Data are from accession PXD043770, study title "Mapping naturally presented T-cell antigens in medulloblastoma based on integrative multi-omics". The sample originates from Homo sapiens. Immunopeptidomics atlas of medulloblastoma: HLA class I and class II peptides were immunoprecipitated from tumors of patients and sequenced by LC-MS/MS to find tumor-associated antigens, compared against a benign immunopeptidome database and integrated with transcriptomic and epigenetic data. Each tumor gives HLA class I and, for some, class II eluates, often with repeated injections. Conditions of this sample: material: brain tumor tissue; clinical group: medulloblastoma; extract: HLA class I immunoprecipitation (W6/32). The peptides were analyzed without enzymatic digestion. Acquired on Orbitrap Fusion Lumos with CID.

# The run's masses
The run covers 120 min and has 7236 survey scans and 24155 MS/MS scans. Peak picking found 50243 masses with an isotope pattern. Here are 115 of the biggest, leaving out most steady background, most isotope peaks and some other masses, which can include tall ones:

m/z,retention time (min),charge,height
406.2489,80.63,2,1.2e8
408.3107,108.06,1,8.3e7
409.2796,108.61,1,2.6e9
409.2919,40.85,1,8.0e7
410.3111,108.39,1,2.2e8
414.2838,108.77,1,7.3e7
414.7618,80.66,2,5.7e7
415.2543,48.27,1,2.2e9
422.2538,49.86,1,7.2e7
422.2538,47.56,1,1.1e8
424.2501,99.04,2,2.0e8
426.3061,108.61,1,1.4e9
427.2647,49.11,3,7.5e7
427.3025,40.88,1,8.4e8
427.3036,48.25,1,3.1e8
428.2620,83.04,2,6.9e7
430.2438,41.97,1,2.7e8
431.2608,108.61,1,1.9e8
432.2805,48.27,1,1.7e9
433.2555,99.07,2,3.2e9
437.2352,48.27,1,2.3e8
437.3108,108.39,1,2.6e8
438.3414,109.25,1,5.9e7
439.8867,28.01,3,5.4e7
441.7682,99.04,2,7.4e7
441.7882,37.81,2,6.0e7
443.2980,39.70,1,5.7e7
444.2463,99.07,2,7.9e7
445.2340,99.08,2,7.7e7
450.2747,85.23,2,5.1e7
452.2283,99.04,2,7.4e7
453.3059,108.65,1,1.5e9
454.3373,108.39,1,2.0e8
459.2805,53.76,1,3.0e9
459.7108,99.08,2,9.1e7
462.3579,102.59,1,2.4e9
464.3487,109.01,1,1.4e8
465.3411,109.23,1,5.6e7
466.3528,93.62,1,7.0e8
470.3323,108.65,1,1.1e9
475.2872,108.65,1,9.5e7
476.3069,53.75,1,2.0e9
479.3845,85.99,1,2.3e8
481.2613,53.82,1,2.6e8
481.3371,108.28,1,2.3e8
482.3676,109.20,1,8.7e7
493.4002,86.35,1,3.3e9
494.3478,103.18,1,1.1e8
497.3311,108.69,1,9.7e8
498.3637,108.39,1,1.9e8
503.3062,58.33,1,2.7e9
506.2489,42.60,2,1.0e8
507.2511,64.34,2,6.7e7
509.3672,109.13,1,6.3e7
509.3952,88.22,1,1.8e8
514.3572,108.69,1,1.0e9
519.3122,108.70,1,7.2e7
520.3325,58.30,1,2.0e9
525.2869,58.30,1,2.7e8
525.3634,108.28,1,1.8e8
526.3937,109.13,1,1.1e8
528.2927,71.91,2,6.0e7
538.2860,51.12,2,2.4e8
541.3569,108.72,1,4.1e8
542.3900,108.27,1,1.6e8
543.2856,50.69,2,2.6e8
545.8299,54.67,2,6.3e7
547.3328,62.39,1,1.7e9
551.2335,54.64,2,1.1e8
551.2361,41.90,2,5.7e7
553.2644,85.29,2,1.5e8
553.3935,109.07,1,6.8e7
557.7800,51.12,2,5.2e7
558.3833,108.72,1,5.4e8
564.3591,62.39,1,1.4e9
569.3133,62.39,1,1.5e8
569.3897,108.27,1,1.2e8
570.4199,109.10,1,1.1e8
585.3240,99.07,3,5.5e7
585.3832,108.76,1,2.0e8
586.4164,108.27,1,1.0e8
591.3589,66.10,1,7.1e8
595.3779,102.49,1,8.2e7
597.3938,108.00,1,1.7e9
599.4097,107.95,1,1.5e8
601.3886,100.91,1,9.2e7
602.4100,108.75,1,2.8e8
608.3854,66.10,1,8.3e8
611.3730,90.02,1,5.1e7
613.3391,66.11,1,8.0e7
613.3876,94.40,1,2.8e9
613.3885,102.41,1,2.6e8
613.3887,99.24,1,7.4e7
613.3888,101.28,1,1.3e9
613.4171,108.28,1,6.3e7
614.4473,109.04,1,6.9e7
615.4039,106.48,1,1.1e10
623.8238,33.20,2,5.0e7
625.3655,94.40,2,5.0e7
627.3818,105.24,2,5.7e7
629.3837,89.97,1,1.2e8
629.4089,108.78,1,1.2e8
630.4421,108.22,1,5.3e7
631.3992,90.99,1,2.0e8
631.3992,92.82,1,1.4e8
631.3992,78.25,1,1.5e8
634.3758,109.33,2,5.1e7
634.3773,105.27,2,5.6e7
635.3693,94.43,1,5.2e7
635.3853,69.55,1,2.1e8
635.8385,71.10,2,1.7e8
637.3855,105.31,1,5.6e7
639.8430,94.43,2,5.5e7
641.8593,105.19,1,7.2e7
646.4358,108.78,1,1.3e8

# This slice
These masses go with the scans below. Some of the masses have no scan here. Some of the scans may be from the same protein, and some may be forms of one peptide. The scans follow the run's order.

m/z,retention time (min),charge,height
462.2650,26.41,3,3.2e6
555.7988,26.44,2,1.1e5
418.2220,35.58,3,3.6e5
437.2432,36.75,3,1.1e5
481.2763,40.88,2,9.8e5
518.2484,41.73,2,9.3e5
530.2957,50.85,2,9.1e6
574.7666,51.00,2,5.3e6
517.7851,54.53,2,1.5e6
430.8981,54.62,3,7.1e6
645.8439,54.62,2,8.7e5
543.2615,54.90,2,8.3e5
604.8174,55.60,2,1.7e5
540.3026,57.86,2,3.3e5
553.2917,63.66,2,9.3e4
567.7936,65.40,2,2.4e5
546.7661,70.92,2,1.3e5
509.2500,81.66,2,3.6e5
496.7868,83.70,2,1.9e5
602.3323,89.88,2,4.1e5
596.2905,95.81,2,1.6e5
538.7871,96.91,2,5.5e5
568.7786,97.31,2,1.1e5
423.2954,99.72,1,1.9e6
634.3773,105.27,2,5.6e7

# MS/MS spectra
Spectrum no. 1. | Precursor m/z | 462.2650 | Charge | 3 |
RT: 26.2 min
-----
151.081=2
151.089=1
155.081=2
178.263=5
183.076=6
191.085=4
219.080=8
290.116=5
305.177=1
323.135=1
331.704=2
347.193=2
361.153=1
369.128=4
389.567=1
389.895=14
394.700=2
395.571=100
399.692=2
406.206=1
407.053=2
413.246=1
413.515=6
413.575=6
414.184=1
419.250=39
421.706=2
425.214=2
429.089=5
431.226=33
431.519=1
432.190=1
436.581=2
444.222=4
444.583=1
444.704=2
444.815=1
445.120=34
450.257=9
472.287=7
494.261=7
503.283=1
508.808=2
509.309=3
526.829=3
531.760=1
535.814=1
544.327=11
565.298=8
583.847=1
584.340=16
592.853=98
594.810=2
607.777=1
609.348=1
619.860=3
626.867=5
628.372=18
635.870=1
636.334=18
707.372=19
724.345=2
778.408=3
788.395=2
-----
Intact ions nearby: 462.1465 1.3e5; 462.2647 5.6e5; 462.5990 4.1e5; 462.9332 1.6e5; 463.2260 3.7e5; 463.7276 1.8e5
Fragment matches: none
Call: unassigned
Some peaks fit a peptide that may have been co-isolated: M(+15.99)AAAAFAEK (2+), giving 219.080 (b2), 290.116 (b3), 347.193 (y3), 361.153 (b4), 432.190 (b5), 494.261 (y4), 565.298 (y5), 636.334 (y6), 707.372 (y7), 778.408 (y8)

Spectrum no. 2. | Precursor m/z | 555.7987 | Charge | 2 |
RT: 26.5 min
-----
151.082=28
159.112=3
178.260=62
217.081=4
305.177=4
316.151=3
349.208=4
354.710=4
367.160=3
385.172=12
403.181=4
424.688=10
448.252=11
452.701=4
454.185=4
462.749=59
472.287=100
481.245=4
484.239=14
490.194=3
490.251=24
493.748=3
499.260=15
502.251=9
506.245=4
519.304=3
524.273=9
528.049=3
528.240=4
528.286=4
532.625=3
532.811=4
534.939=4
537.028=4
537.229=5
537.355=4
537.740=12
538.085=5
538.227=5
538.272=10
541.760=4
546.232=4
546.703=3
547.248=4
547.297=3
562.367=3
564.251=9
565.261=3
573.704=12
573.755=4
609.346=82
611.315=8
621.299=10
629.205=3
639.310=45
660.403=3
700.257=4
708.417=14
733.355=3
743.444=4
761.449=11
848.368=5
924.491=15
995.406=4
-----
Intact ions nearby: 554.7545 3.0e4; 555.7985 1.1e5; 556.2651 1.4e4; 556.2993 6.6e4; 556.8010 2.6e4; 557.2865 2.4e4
Fragment matches: 472.287 (y4), 609.346 (y5 +H), 305.177 (y5^2), 708.417 (y6 +V), 354.710 (y6^2), 924.491 (y8 +SE), 462.749 (y8^2), 403.181 (b4), 502.251 (b5 +V), 639.310 (b6 +H), 490.251 (b9^2 +PSR), 385.172 (b4-H2O), 484.239 (b5-H2O), 621.299 (b6-H2O), 481.245 (b9-H2O^2), 159.112 (a2), 611.315 (a6), 217.081 (internal SE), 316.151 (internal VSE)
Call: SVSEVHPSRL
ID confidence: 0.99
Protein: Signal transducer and activator of transcription 1-alpha/beta (STAT1, P42224)

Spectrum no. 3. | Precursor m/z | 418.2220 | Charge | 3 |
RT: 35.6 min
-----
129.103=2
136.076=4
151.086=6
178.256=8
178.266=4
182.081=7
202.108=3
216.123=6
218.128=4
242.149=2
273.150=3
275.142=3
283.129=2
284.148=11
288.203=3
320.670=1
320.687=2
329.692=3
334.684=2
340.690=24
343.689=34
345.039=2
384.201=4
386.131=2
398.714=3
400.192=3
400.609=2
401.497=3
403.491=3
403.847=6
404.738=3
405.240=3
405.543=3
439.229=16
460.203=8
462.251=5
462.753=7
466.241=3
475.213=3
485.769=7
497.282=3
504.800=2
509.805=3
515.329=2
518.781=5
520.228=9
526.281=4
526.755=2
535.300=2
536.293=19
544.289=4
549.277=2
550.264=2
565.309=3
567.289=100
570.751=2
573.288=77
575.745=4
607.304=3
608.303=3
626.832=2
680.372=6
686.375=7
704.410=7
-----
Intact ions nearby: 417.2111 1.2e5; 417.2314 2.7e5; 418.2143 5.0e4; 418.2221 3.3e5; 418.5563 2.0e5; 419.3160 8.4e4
Fragment matches: 182.081 (y1 +Y), 283.129 (y2 +T), 439.229 (y3 +R), 567.289 (y4 +Q), 284.148 (y4^2), 680.372 (y5 +L), 340.690 (y5^2), 460.203 (b4), 573.288 (b5 +I), 686.375 (b6 +L), 343.689 (b6^2), 485.769 (b8^2 +QR), 536.293 (b9^2 +T), 549.277 (y4-H2O), 550.264 (y4-NH3), 275.142 (y4-H2O^2), 334.684 (b6-H2O^2), 398.714 (b7-H2O^2), 626.832 (p^2), 242.149 (internal LQ), 136.076 (Imm-Y)
Call: KESDILQRTY
ID confidence: 0.99
Protein: Peripheral plasma membrane protein CASK (CASK, O14936)

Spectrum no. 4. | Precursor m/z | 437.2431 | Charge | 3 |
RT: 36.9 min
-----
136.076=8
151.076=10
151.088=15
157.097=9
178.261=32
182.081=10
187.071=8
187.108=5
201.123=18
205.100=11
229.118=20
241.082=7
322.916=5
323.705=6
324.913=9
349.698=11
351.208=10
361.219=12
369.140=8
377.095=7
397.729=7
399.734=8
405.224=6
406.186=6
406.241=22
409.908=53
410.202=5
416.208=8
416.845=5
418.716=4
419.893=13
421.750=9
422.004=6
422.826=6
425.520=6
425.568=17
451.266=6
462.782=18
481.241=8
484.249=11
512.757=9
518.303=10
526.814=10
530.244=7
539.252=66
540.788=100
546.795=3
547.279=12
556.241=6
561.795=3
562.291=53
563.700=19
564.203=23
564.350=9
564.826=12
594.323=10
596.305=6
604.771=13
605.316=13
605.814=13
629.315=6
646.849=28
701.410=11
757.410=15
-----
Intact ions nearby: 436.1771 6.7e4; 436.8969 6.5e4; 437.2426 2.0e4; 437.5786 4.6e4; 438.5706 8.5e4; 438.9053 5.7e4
Fragment matches: 182.081 (y1 +Y), 349.698 (y5^2), 406.241 (y6^2 +L), 462.782 (y7^2 +L), 526.814 (y8^2 +Q), 564.826 (b9^2), 397.729 (y6-NH3^2), 518.303 (y8-NH3^2), 241.082 (b2-NH3), 369.140 (b3-NH3), 481.241 (b4-H2O), 594.323 (b5-H2O), 136.076 (Imm-Y)
Call: QEQLLLKKM(+15.99)Y
ID confidence: 0.99
Protein: Signal transducer and activator of transcription 1-alpha/beta (STAT1, P42224)

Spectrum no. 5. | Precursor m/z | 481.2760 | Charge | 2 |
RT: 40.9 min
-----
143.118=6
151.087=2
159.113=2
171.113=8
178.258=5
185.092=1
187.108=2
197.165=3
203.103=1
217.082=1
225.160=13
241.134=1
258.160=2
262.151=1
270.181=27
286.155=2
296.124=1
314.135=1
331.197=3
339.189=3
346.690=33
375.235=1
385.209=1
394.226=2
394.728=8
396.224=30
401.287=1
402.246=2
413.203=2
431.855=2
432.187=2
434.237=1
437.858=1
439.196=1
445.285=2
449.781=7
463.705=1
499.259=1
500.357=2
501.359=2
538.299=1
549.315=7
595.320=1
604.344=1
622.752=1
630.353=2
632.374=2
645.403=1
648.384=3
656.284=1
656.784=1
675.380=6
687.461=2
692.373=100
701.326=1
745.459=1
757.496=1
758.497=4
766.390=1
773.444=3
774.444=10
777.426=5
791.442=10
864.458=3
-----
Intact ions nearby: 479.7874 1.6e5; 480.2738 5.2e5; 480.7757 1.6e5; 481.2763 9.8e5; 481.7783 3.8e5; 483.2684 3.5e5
Fragment matches: 262.151 (y2 +SR), 375.235 (y3 +I), 538.299 (y4 +Y), 595.320 (y5 +G), 692.373 (y6 +P), 346.690 (y6^2), 791.442 (y7 +V), 396.224 (y7^2), 171.113 (b2 +AV), 270.181 (b3 +V), 143.118 (a2)
Call: AVVPGYISR
ID confidence: 0.99
Protein: Dolichyl-diphosphooligosaccharide--protein glycosyltransferase subunit STT3A (STT3A, P46977)

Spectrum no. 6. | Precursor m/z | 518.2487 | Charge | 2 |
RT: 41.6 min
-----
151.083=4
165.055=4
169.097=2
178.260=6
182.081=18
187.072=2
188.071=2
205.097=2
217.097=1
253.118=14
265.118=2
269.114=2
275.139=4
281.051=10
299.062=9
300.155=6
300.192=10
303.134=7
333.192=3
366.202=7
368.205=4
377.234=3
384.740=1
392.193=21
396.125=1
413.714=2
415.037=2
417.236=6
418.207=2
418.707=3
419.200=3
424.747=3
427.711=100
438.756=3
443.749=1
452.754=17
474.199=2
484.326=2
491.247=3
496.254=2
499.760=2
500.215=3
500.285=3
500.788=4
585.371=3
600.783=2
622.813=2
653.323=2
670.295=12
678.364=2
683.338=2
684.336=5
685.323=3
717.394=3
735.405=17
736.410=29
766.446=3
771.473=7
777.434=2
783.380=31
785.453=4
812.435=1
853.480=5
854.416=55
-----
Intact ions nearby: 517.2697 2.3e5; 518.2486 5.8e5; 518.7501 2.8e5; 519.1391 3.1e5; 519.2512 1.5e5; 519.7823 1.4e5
Fragment matches: 182.081 (y1 +Y), 253.118 (y2 +A), 366.202 (y3 +L), 670.295 (b6), 783.380 (b7 +L), 392.193 (b7^2), 854.416 (b8 +A), 427.711 (b8^2), 418.707 (b8-H2O^2), 419.200 (b8-NH3^2), 169.097 (internal PA)
Call: HNSPAYLAY
ID confidence: 0.90
Protein: SWI/SNF-related matrix-associated actin-dependent regulator of chromatin subfamily E member 1 (SMARCE1, Q969G3)

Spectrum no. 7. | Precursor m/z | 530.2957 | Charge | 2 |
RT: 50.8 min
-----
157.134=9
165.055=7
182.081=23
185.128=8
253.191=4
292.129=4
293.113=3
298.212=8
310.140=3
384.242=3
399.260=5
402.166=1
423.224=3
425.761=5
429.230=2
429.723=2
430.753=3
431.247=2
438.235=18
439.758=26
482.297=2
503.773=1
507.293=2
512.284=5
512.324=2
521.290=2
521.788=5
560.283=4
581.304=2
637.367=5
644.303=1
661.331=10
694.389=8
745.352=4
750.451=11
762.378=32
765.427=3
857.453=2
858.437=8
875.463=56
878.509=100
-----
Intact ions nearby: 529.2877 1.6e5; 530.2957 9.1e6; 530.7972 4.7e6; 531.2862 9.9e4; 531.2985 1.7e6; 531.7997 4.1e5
Fragment matches: 182.081 (y1 +Y), 310.140 (y2 +Q), 423.224 (y3 +L), 560.283 (y4 +H), 661.331 (y5 +T), 762.378 (y6 +T), 875.463 (y7 +I), 438.235 (y7^2), 185.128 (b2 +AI), 298.212 (b3 +I), 399.260 (b4 +T), 637.367 (b6 +TH), 750.451 (b7 +L), 878.509 (b8 +Q), 439.758 (b8^2), 292.129 (y2-H2O), 293.113 (y2-NH3), 644.303 (y5-NH3), 745.352 (y6-NH3), 857.453 (y7-H2O), 858.437 (y7-NH3), 429.230 (y7-H2O^2), 429.723 (y7-NH3^2), 482.297 (b5-H2O), 430.753 (b8-H2O^2), 431.247 (b8-NH3^2), 157.134 (a2), 521.290 (p-H2O^2)
Call: AIITTHLQY
ID confidence: 0.99
Protein: BLOC-1-related complex subunit 7 (BORCS7, Q96B45)

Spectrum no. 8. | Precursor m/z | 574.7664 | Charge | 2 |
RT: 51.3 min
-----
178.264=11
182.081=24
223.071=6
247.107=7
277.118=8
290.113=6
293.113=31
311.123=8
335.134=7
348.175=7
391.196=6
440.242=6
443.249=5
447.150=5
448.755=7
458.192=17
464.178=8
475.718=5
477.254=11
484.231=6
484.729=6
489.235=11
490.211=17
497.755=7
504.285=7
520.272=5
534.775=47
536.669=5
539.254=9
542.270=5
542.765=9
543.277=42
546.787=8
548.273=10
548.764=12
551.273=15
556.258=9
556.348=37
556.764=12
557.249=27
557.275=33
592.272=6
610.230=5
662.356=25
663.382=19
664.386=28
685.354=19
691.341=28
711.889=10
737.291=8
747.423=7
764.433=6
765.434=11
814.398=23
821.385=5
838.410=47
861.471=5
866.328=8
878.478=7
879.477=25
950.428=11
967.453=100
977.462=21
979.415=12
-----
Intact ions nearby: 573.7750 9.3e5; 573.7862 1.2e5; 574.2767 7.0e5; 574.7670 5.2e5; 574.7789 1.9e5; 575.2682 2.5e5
Fragment matches: 182.081 (y1 +Y), 311.123 (y2 +E), 458.192 (y3 +F), 685.354 (y5 +KV), 814.398 (y6 +E), 977.462 (y7 +Y), 489.235 (y7^2), 335.134 (b3 +GNY), 464.178 (b4 +E), 592.272 (b5 +K), 691.341 (b6 +V), 838.410 (b7 +F), 967.453 (b8 +E), 484.231 (b8^2), 293.113 (y2-H2O), 539.254 (y4-H2O), 447.150 (b4-NH3), 821.385 (b7-NH3), 950.428 (b8-NH3), 475.718 (b8-NH3^2), 277.118 (internal FE), 504.285 (internal EKVF), 484.729 (b8^2 M+1)
Call: GNYEKVFEY
ID confidence: 0.99
Protein: Amyloid protein-binding protein 2 (APPBP2, Q92624)

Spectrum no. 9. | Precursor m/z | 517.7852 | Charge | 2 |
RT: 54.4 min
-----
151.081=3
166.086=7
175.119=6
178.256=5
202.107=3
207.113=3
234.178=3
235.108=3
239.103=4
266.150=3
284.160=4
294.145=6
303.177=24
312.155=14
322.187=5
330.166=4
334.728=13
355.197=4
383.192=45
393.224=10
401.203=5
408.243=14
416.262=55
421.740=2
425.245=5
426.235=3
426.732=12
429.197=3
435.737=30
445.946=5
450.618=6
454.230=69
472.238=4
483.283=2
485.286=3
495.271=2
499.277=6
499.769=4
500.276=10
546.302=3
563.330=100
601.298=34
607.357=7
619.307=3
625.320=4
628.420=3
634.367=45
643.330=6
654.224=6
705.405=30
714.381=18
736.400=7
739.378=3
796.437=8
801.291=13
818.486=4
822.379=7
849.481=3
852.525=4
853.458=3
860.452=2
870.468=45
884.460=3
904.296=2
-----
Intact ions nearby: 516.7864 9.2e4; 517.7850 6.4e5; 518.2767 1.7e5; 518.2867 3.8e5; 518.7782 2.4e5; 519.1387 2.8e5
Fragment matches: 175.119 (y1 +R), 303.177 (y2 +Q), 416.262 (y3 +I), 563.330 (y4 +F), 634.367 (y5 +A), 705.405 (y6 +A), 818.486 (y7 +I), 330.166 (b3 +ESI), 401.203 (b4 +A), 472.238 (b5 +A), 619.307 (b6 +F), 860.452 (b8 +IQ), 546.302 (y4-NH3), 312.155 (b3-H2O), 383.192 (b4-H2O), 454.230 (b5-H2O), 601.298 (b6-H2O), 714.381 (b7-H2O)
Call: ESIAAFIQR
ID confidence: 0.99
Protein: Large proline-rich protein BAG6 (BAG6, P46379)
Probable second peptide in the scan: GEIETIARF (2+), giving 166.086 (y1), 322.187 (y2), 393.224 (y3), 429.197 (b4), 607.357 (y5), 643.330 (b6), 736.400 (y6), 849.481 (y7), 870.468 (b8)

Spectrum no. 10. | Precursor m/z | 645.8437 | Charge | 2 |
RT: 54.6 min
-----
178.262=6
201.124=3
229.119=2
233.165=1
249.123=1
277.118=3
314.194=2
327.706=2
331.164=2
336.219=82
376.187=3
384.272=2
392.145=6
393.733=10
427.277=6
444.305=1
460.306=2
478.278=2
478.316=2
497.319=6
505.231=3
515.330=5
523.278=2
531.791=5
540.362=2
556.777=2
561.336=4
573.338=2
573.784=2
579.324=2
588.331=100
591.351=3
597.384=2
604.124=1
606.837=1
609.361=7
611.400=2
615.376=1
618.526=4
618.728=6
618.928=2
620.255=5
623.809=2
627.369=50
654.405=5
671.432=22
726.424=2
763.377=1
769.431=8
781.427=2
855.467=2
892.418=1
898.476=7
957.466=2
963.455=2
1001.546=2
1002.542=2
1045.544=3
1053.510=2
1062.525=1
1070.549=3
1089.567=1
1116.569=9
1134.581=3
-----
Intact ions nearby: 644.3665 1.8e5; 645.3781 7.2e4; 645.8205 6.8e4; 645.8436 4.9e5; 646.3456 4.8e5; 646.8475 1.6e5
Fragment matches: 444.305 (y3 +IRR), 671.432 (y6 +GGI), 336.219 (y6^2), 393.733 (y7^2 +D), 531.791 (y9^2 +FE), 588.331 (y10^2 +L), 229.119 (b2 +DL), 376.187 (b3 +F), 505.231 (b4 +E), 620.255 (b5 +D), 1116.569 (b10), 314.194 (y2-NH3), 427.277 (y3-NH3), 540.362 (y4-NH3), 597.384 (y5-NH3), 654.405 (y6-NH3), 327.706 (y6-NH3^2), 769.431 (y7-NH3), 898.476 (y8-NH3), 1045.544 (y9-NH3), 523.278 (y9-NH3^2), 579.324 (y10-H2O^2), 201.124 (a2), 249.123 (internal FE-CO), 277.118 (internal FE), 392.145 (internal FED)
Call: DLFEDGGIIRR
ID confidence: 0.99
Protein: Peptidyl-prolyl cis-trans isomerase FKBP5 (FKBP5, Q13451)

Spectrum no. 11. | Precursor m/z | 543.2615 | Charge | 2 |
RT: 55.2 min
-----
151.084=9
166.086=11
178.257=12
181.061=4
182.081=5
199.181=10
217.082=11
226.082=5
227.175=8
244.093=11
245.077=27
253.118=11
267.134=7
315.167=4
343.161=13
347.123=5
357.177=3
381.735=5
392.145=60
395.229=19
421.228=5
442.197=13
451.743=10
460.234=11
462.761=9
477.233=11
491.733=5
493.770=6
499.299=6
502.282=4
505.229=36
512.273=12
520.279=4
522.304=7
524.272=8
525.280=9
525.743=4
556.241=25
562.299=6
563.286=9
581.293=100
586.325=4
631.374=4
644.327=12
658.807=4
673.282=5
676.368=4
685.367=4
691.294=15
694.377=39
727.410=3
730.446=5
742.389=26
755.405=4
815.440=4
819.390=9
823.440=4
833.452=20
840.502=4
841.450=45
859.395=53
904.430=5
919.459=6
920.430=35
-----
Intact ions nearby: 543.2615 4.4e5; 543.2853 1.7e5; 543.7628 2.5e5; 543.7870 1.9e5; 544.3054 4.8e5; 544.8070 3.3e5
Fragment matches: 166.086 (y1 +F), 267.134 (y2 +T), 395.229 (y3 +K), 524.272 (y4 +E), 581.293 (y5 +G), 694.377 (y6 +I), 841.450 (y7 +F), 421.228 (y7^2), 245.077 (b2 +DE), 392.145 (b3 +F), 505.229 (b4 +I), 691.294 (b6 +GE), 819.390 (b7 +K), 920.430 (b8 +T), 563.286 (y5-H2O), 676.368 (y6-H2O), 823.440 (y7-H2O), 477.233 (y8-NH3^2), 673.282 (b6-H2O), 217.082 (a2), 315.167 (internal GEK)
Call: DEFIGEKTF
ID confidence: 0.99
Protein: Ubiquitin-like-conjugating enzyme ATG10 (ATG10, Q9H0Y0)

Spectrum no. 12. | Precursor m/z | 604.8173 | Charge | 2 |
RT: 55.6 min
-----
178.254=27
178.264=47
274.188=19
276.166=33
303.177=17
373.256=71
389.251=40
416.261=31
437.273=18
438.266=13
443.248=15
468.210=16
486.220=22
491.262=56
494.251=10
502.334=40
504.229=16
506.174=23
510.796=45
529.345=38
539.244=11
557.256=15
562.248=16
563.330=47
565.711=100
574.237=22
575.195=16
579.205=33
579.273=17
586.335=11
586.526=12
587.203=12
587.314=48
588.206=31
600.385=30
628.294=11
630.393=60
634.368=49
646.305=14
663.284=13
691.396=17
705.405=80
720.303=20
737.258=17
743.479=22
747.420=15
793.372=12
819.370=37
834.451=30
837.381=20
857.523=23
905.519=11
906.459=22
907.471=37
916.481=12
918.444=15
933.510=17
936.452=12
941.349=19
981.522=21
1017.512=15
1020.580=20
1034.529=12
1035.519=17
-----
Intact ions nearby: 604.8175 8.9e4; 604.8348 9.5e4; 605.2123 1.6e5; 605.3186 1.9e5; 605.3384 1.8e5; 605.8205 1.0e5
Against scan 9, the neutral mass is about 174.06 Da heavier. Recurring here: scan 9's y2, y3, y4, y5 and y6. Moved by the same mass: that scan's b3 to 504.229 (b5 here), b5 to 646.305 (b7 here), b6 to 793.372 (b8 here).
Fragment matches: 303.177 (y2 +QR), 416.261 (y3 +I), 563.330 (y4 +F), 634.368 (y5 +A), 705.405 (y6 +A), 905.519 (y8 +SI), 504.229 (b5), 646.305 (b7 +AA), 793.372 (b8 +F), 906.459 (b9 +I), 486.220 (b5-H2O), 557.256 (b6-H2O), 628.294 (b7-H2O)
Call: SSESIAAFIQR
ID confidence: 0.99
Protein: Large proline-rich protein BAG6 (BAG6, P46379)
Probable second peptide in the scan: EVFSM(+15.99)AGVVVR (2+), giving 274.188 (y2), 373.256 (y3), 529.345 (y5), 600.385 (y6), 747.420 (y7), 834.451 (y8), 837.381 (b8), 936.452 (b9), 981.522 (y9), 1035.519 (b10)

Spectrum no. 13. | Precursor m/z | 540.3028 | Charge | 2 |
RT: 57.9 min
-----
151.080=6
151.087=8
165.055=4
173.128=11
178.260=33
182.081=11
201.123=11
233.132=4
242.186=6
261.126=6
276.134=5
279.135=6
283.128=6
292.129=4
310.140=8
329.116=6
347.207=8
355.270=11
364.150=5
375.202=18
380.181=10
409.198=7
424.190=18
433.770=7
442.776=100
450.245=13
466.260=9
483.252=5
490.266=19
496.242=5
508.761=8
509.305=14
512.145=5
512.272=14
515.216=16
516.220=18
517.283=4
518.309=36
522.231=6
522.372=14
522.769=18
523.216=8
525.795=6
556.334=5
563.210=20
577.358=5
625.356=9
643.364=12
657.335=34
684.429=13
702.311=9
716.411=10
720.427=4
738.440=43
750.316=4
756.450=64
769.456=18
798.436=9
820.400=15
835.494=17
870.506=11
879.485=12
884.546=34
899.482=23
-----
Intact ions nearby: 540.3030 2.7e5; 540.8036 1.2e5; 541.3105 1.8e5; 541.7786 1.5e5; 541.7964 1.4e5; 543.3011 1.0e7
Fragment matches: 182.081 (y1 +Y), 879.485 (y8), 201.123 (b2 +SL), 643.364 (b6), 756.450 (b7 +I), 512.272 (b5-H2O), 625.356 (b6-H2O), 738.440 (b7-H2O), 173.128 (a2)
Call: SLLTDIIAAY
ID confidence: 0.90
Protein: Mitochondrial inner membrane m-AAA protease component AFG3L2 (AFG3L2, Q9Y4W6)

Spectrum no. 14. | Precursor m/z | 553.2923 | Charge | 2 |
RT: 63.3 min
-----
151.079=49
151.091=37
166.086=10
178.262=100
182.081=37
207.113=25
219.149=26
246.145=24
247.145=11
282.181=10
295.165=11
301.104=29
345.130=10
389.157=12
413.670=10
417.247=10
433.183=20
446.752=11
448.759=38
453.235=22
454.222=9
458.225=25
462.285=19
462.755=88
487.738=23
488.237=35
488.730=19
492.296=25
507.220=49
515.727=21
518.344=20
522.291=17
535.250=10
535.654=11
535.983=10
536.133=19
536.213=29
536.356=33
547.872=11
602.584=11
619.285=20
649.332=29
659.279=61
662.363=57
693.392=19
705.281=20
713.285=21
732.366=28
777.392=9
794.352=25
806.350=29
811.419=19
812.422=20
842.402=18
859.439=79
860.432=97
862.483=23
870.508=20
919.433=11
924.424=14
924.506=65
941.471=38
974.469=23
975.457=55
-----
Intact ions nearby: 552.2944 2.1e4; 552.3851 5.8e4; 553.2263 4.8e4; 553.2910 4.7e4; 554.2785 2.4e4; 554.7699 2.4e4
Fragment matches: 182.081 (y1 +Y), 295.165 (y2 +L), 859.439 (y7), 247.145 (b2 +FV), 811.419 (b7), 924.506 (b8 +L), 462.755 (b8^2), 219.149 (a2), 812.422 (b7 M+1)
Call: FVAKFM(+15.99)ALY
ID confidence: 0.85
Protein: Replication factor C subunit 3 (RFC3, P40938)

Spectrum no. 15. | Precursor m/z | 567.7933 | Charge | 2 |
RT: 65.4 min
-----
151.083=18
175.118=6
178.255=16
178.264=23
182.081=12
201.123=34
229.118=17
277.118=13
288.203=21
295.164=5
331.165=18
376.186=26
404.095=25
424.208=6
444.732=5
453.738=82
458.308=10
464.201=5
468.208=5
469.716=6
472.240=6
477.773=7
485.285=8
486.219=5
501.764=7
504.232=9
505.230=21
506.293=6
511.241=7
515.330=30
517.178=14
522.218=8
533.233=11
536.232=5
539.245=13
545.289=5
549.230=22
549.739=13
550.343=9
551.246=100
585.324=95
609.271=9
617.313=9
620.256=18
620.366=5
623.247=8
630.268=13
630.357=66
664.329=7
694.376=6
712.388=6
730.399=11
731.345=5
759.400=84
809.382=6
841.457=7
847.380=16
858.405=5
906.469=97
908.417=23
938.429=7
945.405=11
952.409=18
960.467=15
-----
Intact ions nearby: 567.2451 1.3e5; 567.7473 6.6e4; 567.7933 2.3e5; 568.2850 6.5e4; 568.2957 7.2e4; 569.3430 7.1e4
Against scan 10, the neutral mass is about 156.10 Da lighter. Shared peaks include scan 10's b2, b3, b4 and b5. Moved by the same mass, divided by the ion's charge: that scan's b10 to 960.467 (b9 here), y3 to 288.203 (y2 here), y6 to 515.330 (y5 here), y9^2 to 453.738 (y8^2 here).
Fragment matches: 175.118 (y1 +R), 288.203 (y2 +I), 458.308 (y4 +GI), 515.330 (y5 +G), 630.357 (y6 +D), 759.400 (y7 +E), 906.469 (y8 +F), 453.738 (y8^2), 229.118 (b2 +DL), 376.186 (b3 +F), 505.230 (b4 +E), 620.256 (b5 +D), 847.380 (b8 +GGI), 960.467 (b9 +I), 444.732 (y8-H2O^2), 501.764 (y9-NH3^2), 201.123 (a2), 277.118 (internal FE)
Call: DLFEDGGIIR
ID confidence: 0.99
Protein: Peptidyl-prolyl cis-trans isomerase FKBP5 (FKBP5, Q13451)

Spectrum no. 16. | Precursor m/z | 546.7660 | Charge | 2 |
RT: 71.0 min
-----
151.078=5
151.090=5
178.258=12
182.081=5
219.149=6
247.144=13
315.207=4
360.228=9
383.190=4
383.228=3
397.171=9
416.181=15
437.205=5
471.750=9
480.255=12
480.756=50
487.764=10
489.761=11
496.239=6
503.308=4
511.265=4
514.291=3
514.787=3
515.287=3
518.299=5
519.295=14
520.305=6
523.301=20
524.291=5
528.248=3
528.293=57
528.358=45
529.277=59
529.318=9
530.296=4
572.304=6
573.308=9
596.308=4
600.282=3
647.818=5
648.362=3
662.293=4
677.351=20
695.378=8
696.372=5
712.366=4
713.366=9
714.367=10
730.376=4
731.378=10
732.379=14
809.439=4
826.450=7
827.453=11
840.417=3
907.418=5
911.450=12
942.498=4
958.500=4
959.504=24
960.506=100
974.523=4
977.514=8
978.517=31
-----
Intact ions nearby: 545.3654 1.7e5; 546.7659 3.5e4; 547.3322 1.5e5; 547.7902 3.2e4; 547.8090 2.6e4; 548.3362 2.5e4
Fragment matches: 182.081 (y1 +Y), 416.181 (y3 +YA), 514.291 (b5), 677.351 (b6 +Y), 840.417 (b7 +Y), 911.450 (b8 +A)
Call: TLLEGYYAY
ID confidence: 0.90
Protein: Proteinase-activated receptor 1 (F2R, P25116)

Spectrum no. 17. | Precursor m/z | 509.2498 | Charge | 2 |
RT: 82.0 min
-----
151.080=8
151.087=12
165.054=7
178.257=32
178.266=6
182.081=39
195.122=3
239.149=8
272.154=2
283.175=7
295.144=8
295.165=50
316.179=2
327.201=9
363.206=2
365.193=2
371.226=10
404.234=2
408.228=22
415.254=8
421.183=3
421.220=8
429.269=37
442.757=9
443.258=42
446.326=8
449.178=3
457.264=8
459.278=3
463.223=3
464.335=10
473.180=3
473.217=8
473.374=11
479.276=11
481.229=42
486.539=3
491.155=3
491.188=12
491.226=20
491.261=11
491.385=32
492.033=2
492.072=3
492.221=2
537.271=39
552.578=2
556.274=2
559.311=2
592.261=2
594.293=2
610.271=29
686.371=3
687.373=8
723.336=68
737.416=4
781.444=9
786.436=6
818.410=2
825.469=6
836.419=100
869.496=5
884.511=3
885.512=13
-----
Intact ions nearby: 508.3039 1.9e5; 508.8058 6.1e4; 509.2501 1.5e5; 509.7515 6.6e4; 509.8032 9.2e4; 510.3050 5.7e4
Fragment matches: 182.081 (y1 +Y), 295.165 (y2 +L), 481.229 (y4 +GE), 610.271 (y5 +E), 295.144 (b2 +FF), 408.228 (b3 +I), 537.271 (b4 +E), 594.293 (b5 +G), 723.336 (b6 +E), 836.419 (b7 +L), 463.223 (y4-H2O), 592.261 (y5-H2O), 818.410 (b7-H2O)
Call: FFIEGELY
ID confidence: 0.99
Protein: PDZ and LIM domain protein 3 (PDLIM3, Q53GG5)

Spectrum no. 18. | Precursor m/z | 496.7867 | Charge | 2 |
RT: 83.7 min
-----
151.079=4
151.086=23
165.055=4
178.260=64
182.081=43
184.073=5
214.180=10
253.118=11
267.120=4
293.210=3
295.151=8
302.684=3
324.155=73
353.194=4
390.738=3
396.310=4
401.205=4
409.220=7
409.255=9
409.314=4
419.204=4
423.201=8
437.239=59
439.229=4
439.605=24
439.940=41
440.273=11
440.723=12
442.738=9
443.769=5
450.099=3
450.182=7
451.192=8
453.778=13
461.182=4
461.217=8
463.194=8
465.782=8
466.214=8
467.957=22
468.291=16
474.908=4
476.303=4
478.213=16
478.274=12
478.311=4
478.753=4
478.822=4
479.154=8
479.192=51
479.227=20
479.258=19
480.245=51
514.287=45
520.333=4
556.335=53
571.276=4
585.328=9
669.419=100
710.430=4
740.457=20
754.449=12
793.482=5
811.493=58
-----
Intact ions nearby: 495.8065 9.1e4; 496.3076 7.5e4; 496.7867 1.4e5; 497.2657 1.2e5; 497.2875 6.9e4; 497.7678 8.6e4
Against scan 13, this peptide measures about 87.03 Da lighter. Shared peaks include scan 13's y1. Shifted by that mass: scan 13's b6 to 556.335 (b5 here), b7 to 669.419 (b6 here).
Fragment matches: 182.081 (y1 +Y), 253.118 (y2 +A), 324.155 (y3 +A), 437.239 (y4 +I), 556.335 (b5), 669.419 (b6 +I), 740.457 (b7 +A), 811.493 (b8 +A), 793.482 (b8-H2O)
Call: LLTDIIAAY
ID confidence: 0.99
Protein: Mitochondrial inner membrane m-AAA protease component AFG3L2 (AFG3L2, Q9Y4W6)

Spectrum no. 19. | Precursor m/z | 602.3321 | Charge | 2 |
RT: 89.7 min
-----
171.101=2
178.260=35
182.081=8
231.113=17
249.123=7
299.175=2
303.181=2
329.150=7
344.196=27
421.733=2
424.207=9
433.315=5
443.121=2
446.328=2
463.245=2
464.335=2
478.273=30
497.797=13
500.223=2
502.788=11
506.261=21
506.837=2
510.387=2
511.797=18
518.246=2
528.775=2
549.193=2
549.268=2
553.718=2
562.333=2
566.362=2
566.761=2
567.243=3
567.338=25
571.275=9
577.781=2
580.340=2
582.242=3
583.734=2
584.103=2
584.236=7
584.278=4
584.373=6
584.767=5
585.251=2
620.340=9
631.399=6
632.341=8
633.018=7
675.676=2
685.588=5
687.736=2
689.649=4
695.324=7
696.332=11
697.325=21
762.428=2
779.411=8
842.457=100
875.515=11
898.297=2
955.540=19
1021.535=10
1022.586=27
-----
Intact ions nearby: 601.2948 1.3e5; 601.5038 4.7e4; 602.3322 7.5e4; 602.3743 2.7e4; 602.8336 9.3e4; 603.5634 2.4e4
Fragment matches: 182.081 (y1 +Y), 329.150 (y2 +F), 842.457 (y6), 421.733 (y6^2), 955.540 (y7 +L), 478.273 (y7^2), 249.123 (b2 +FT), 762.428 (b6), 875.515 (b7 +I), 1022.586 (b8 +F), 511.797 (b8^2), 231.113 (b2-H2O), 344.196 (b3-H2O), 502.788 (b8-H2O^2)
Call: FTLPFRIFY
ID confidence: 0.99
Protein: Lysophosphatidic acid receptor 6 (LPAR6, P43657)

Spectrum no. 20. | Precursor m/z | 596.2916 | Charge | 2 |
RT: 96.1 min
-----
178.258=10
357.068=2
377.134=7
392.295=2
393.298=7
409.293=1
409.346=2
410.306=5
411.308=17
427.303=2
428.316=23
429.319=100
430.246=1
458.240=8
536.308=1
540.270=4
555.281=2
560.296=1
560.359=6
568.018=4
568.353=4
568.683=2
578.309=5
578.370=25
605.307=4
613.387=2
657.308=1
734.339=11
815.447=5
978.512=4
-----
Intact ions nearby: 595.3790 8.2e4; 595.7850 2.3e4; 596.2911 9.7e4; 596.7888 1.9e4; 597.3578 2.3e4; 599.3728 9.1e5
Fragment matches: none
Call: no reliable match

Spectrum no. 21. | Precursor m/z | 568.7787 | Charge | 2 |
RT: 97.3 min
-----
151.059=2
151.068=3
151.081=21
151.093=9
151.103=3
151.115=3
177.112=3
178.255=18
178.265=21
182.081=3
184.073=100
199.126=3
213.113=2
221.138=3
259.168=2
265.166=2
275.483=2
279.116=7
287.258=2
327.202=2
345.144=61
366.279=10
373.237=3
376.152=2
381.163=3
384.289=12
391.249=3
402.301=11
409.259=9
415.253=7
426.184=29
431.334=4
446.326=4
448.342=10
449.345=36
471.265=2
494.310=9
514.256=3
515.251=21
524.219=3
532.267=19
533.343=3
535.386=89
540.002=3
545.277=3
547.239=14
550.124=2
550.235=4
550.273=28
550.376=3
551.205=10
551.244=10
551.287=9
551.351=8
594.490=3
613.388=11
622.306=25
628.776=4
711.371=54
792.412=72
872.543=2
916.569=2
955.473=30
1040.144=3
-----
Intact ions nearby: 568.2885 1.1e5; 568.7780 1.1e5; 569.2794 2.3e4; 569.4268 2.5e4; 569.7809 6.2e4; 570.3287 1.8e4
Fragment matches: 182.081 (y1 +Y), 345.144 (y2 +Y), 515.251 (y4 +GL), 711.371 (y6 +PV), 279.116 (b2 +FM), 426.184 (b3 +F), 622.306 (b5 +PV), 792.412 (b7 +GL), 955.473 (b8 +Y)
Call: FMFPVGLYY
ID confidence: 0.99
Protein: Dolichyl-diphosphooligosaccharide--protein glycosyltransferase subunit STT3A (STT3A, P46977)

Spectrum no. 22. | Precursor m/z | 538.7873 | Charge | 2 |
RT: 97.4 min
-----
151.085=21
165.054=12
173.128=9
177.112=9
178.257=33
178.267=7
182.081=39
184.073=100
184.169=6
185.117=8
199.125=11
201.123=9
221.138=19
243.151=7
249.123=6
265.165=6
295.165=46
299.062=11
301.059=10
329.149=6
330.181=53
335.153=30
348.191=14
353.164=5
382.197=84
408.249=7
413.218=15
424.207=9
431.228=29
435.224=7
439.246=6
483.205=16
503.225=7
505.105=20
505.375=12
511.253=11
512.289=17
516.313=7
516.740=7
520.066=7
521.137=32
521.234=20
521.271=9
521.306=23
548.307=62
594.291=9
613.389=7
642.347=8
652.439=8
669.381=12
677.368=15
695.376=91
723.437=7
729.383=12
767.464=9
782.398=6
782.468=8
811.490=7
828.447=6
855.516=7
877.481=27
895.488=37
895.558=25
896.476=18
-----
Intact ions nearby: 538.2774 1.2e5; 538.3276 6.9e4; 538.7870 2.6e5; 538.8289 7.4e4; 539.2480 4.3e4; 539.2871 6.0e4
Fragment matches: 182.081 (y1 +Y), 295.165 (y2 +L), 382.197 (y3 +S), 642.347 (y5 +IF), 729.383 (y6 +S), 828.447 (y7 +V), 249.123 (b2 +TF), 348.191 (b3 +V), 435.224 (b4 +S), 548.307 (b5 +I), 695.376 (b6 +F), 895.488 (b8 +SL), 511.253 (y4-H2O), 330.181 (b3-H2O), 677.368 (b6-H2O), 877.481 (b8-H2O), 173.128 (internal SI-CO), 201.123 (internal SI)
Call: TFVSIFSLY
ID confidence: 0.99
Protein: Sodium-coupled neutral amino acid symporter 2 (SLC38A2, Q96QD8)

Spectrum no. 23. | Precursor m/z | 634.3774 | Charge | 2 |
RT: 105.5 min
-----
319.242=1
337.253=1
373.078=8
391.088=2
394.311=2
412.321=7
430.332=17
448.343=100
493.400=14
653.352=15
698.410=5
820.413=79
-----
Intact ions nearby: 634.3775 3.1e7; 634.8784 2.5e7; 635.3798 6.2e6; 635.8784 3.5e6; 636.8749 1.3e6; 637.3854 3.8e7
Fragment matches: none
Call: unassigned

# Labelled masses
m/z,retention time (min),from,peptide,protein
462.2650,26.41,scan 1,unlabelled,-
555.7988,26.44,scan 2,SVSEVHPSRL,STAT1
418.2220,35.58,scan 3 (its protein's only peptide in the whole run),KESDILQRTY,CASK (rests on one peptide)
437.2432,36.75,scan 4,QEQLLLKKM(+15.99)Y,STAT1
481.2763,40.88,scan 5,AVVPGYISR,STT3A
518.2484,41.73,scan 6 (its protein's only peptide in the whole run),HNSPAYLAY,SMARCE1 (rests on one peptide)
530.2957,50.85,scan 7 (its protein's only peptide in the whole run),AIITTHLQY,BORCS7 (rests on one peptide)
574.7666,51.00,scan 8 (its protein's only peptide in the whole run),GNYEKVFEY,APPBP2 (rests on one peptide)
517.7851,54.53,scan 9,ESIAAFIQR,BAG6
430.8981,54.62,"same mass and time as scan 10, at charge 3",DLFEDGGIIRR,FKBP5
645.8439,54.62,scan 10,DLFEDGGIIRR,FKBP5
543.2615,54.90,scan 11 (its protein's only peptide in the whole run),DEFIGEKTF,ATG10 (rests on one peptide)
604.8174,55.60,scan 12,SSESIAAFIQR,BAG6
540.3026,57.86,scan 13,SLLTDIIAAY,AFG3L2
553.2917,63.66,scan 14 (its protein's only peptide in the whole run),FVAKFM(+15.99)ALY,RFC3 (rests on one peptide)
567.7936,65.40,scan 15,DLFEDGGIIR,FKBP5
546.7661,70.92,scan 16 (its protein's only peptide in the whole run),TLLEGYYAY,F2R (rests on one peptide)
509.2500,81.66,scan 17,FFIEGELY,PDLIM3
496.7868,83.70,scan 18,LLTDIIAAY,AFG3L2
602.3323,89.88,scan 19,FTLPFRIFY,LPAR6
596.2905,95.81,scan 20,unlabelled,-
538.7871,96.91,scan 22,TFVSIFSLY,SLC38A2
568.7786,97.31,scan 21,FMFPVGLYY,STT3A
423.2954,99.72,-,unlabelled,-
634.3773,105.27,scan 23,unlabelled,-

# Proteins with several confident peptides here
- Scans 2 and 4: 2 peptides of Signal transducer and activator of transcription 1-alpha/beta (STAT1, P42224). These scans cover residues 194-203 and 708-717 of its 750 residues.
- Scans 5 and 21: 2 peptides of Dolichyl-diphosphooligosaccharide--protein glycosyltransferase subunit STT3A (STT3A, P46977). These scans cover residues 152-160 and 369-377 of its 705 residues.
- Scans 9 and 12: 2 peptides of Large proline-rich protein BAG6 (BAG6, P46379). These scans cover residues 722-732 of its 1132 residues.
- Scans 10 and 15: 2 peptides of Peptidyl-prolyl cis-trans isomerase FKBP5 (FKBP5, Q13451). These scans cover residues 141-151 of its 457 residues.
- Scans 13 and 18: 2 peptides of Mitochondrial inner membrane m-AAA protease component AFG3L2 (AFG3L2, Q9Y4W6). These scans cover residues 53-62 of its 797 residues.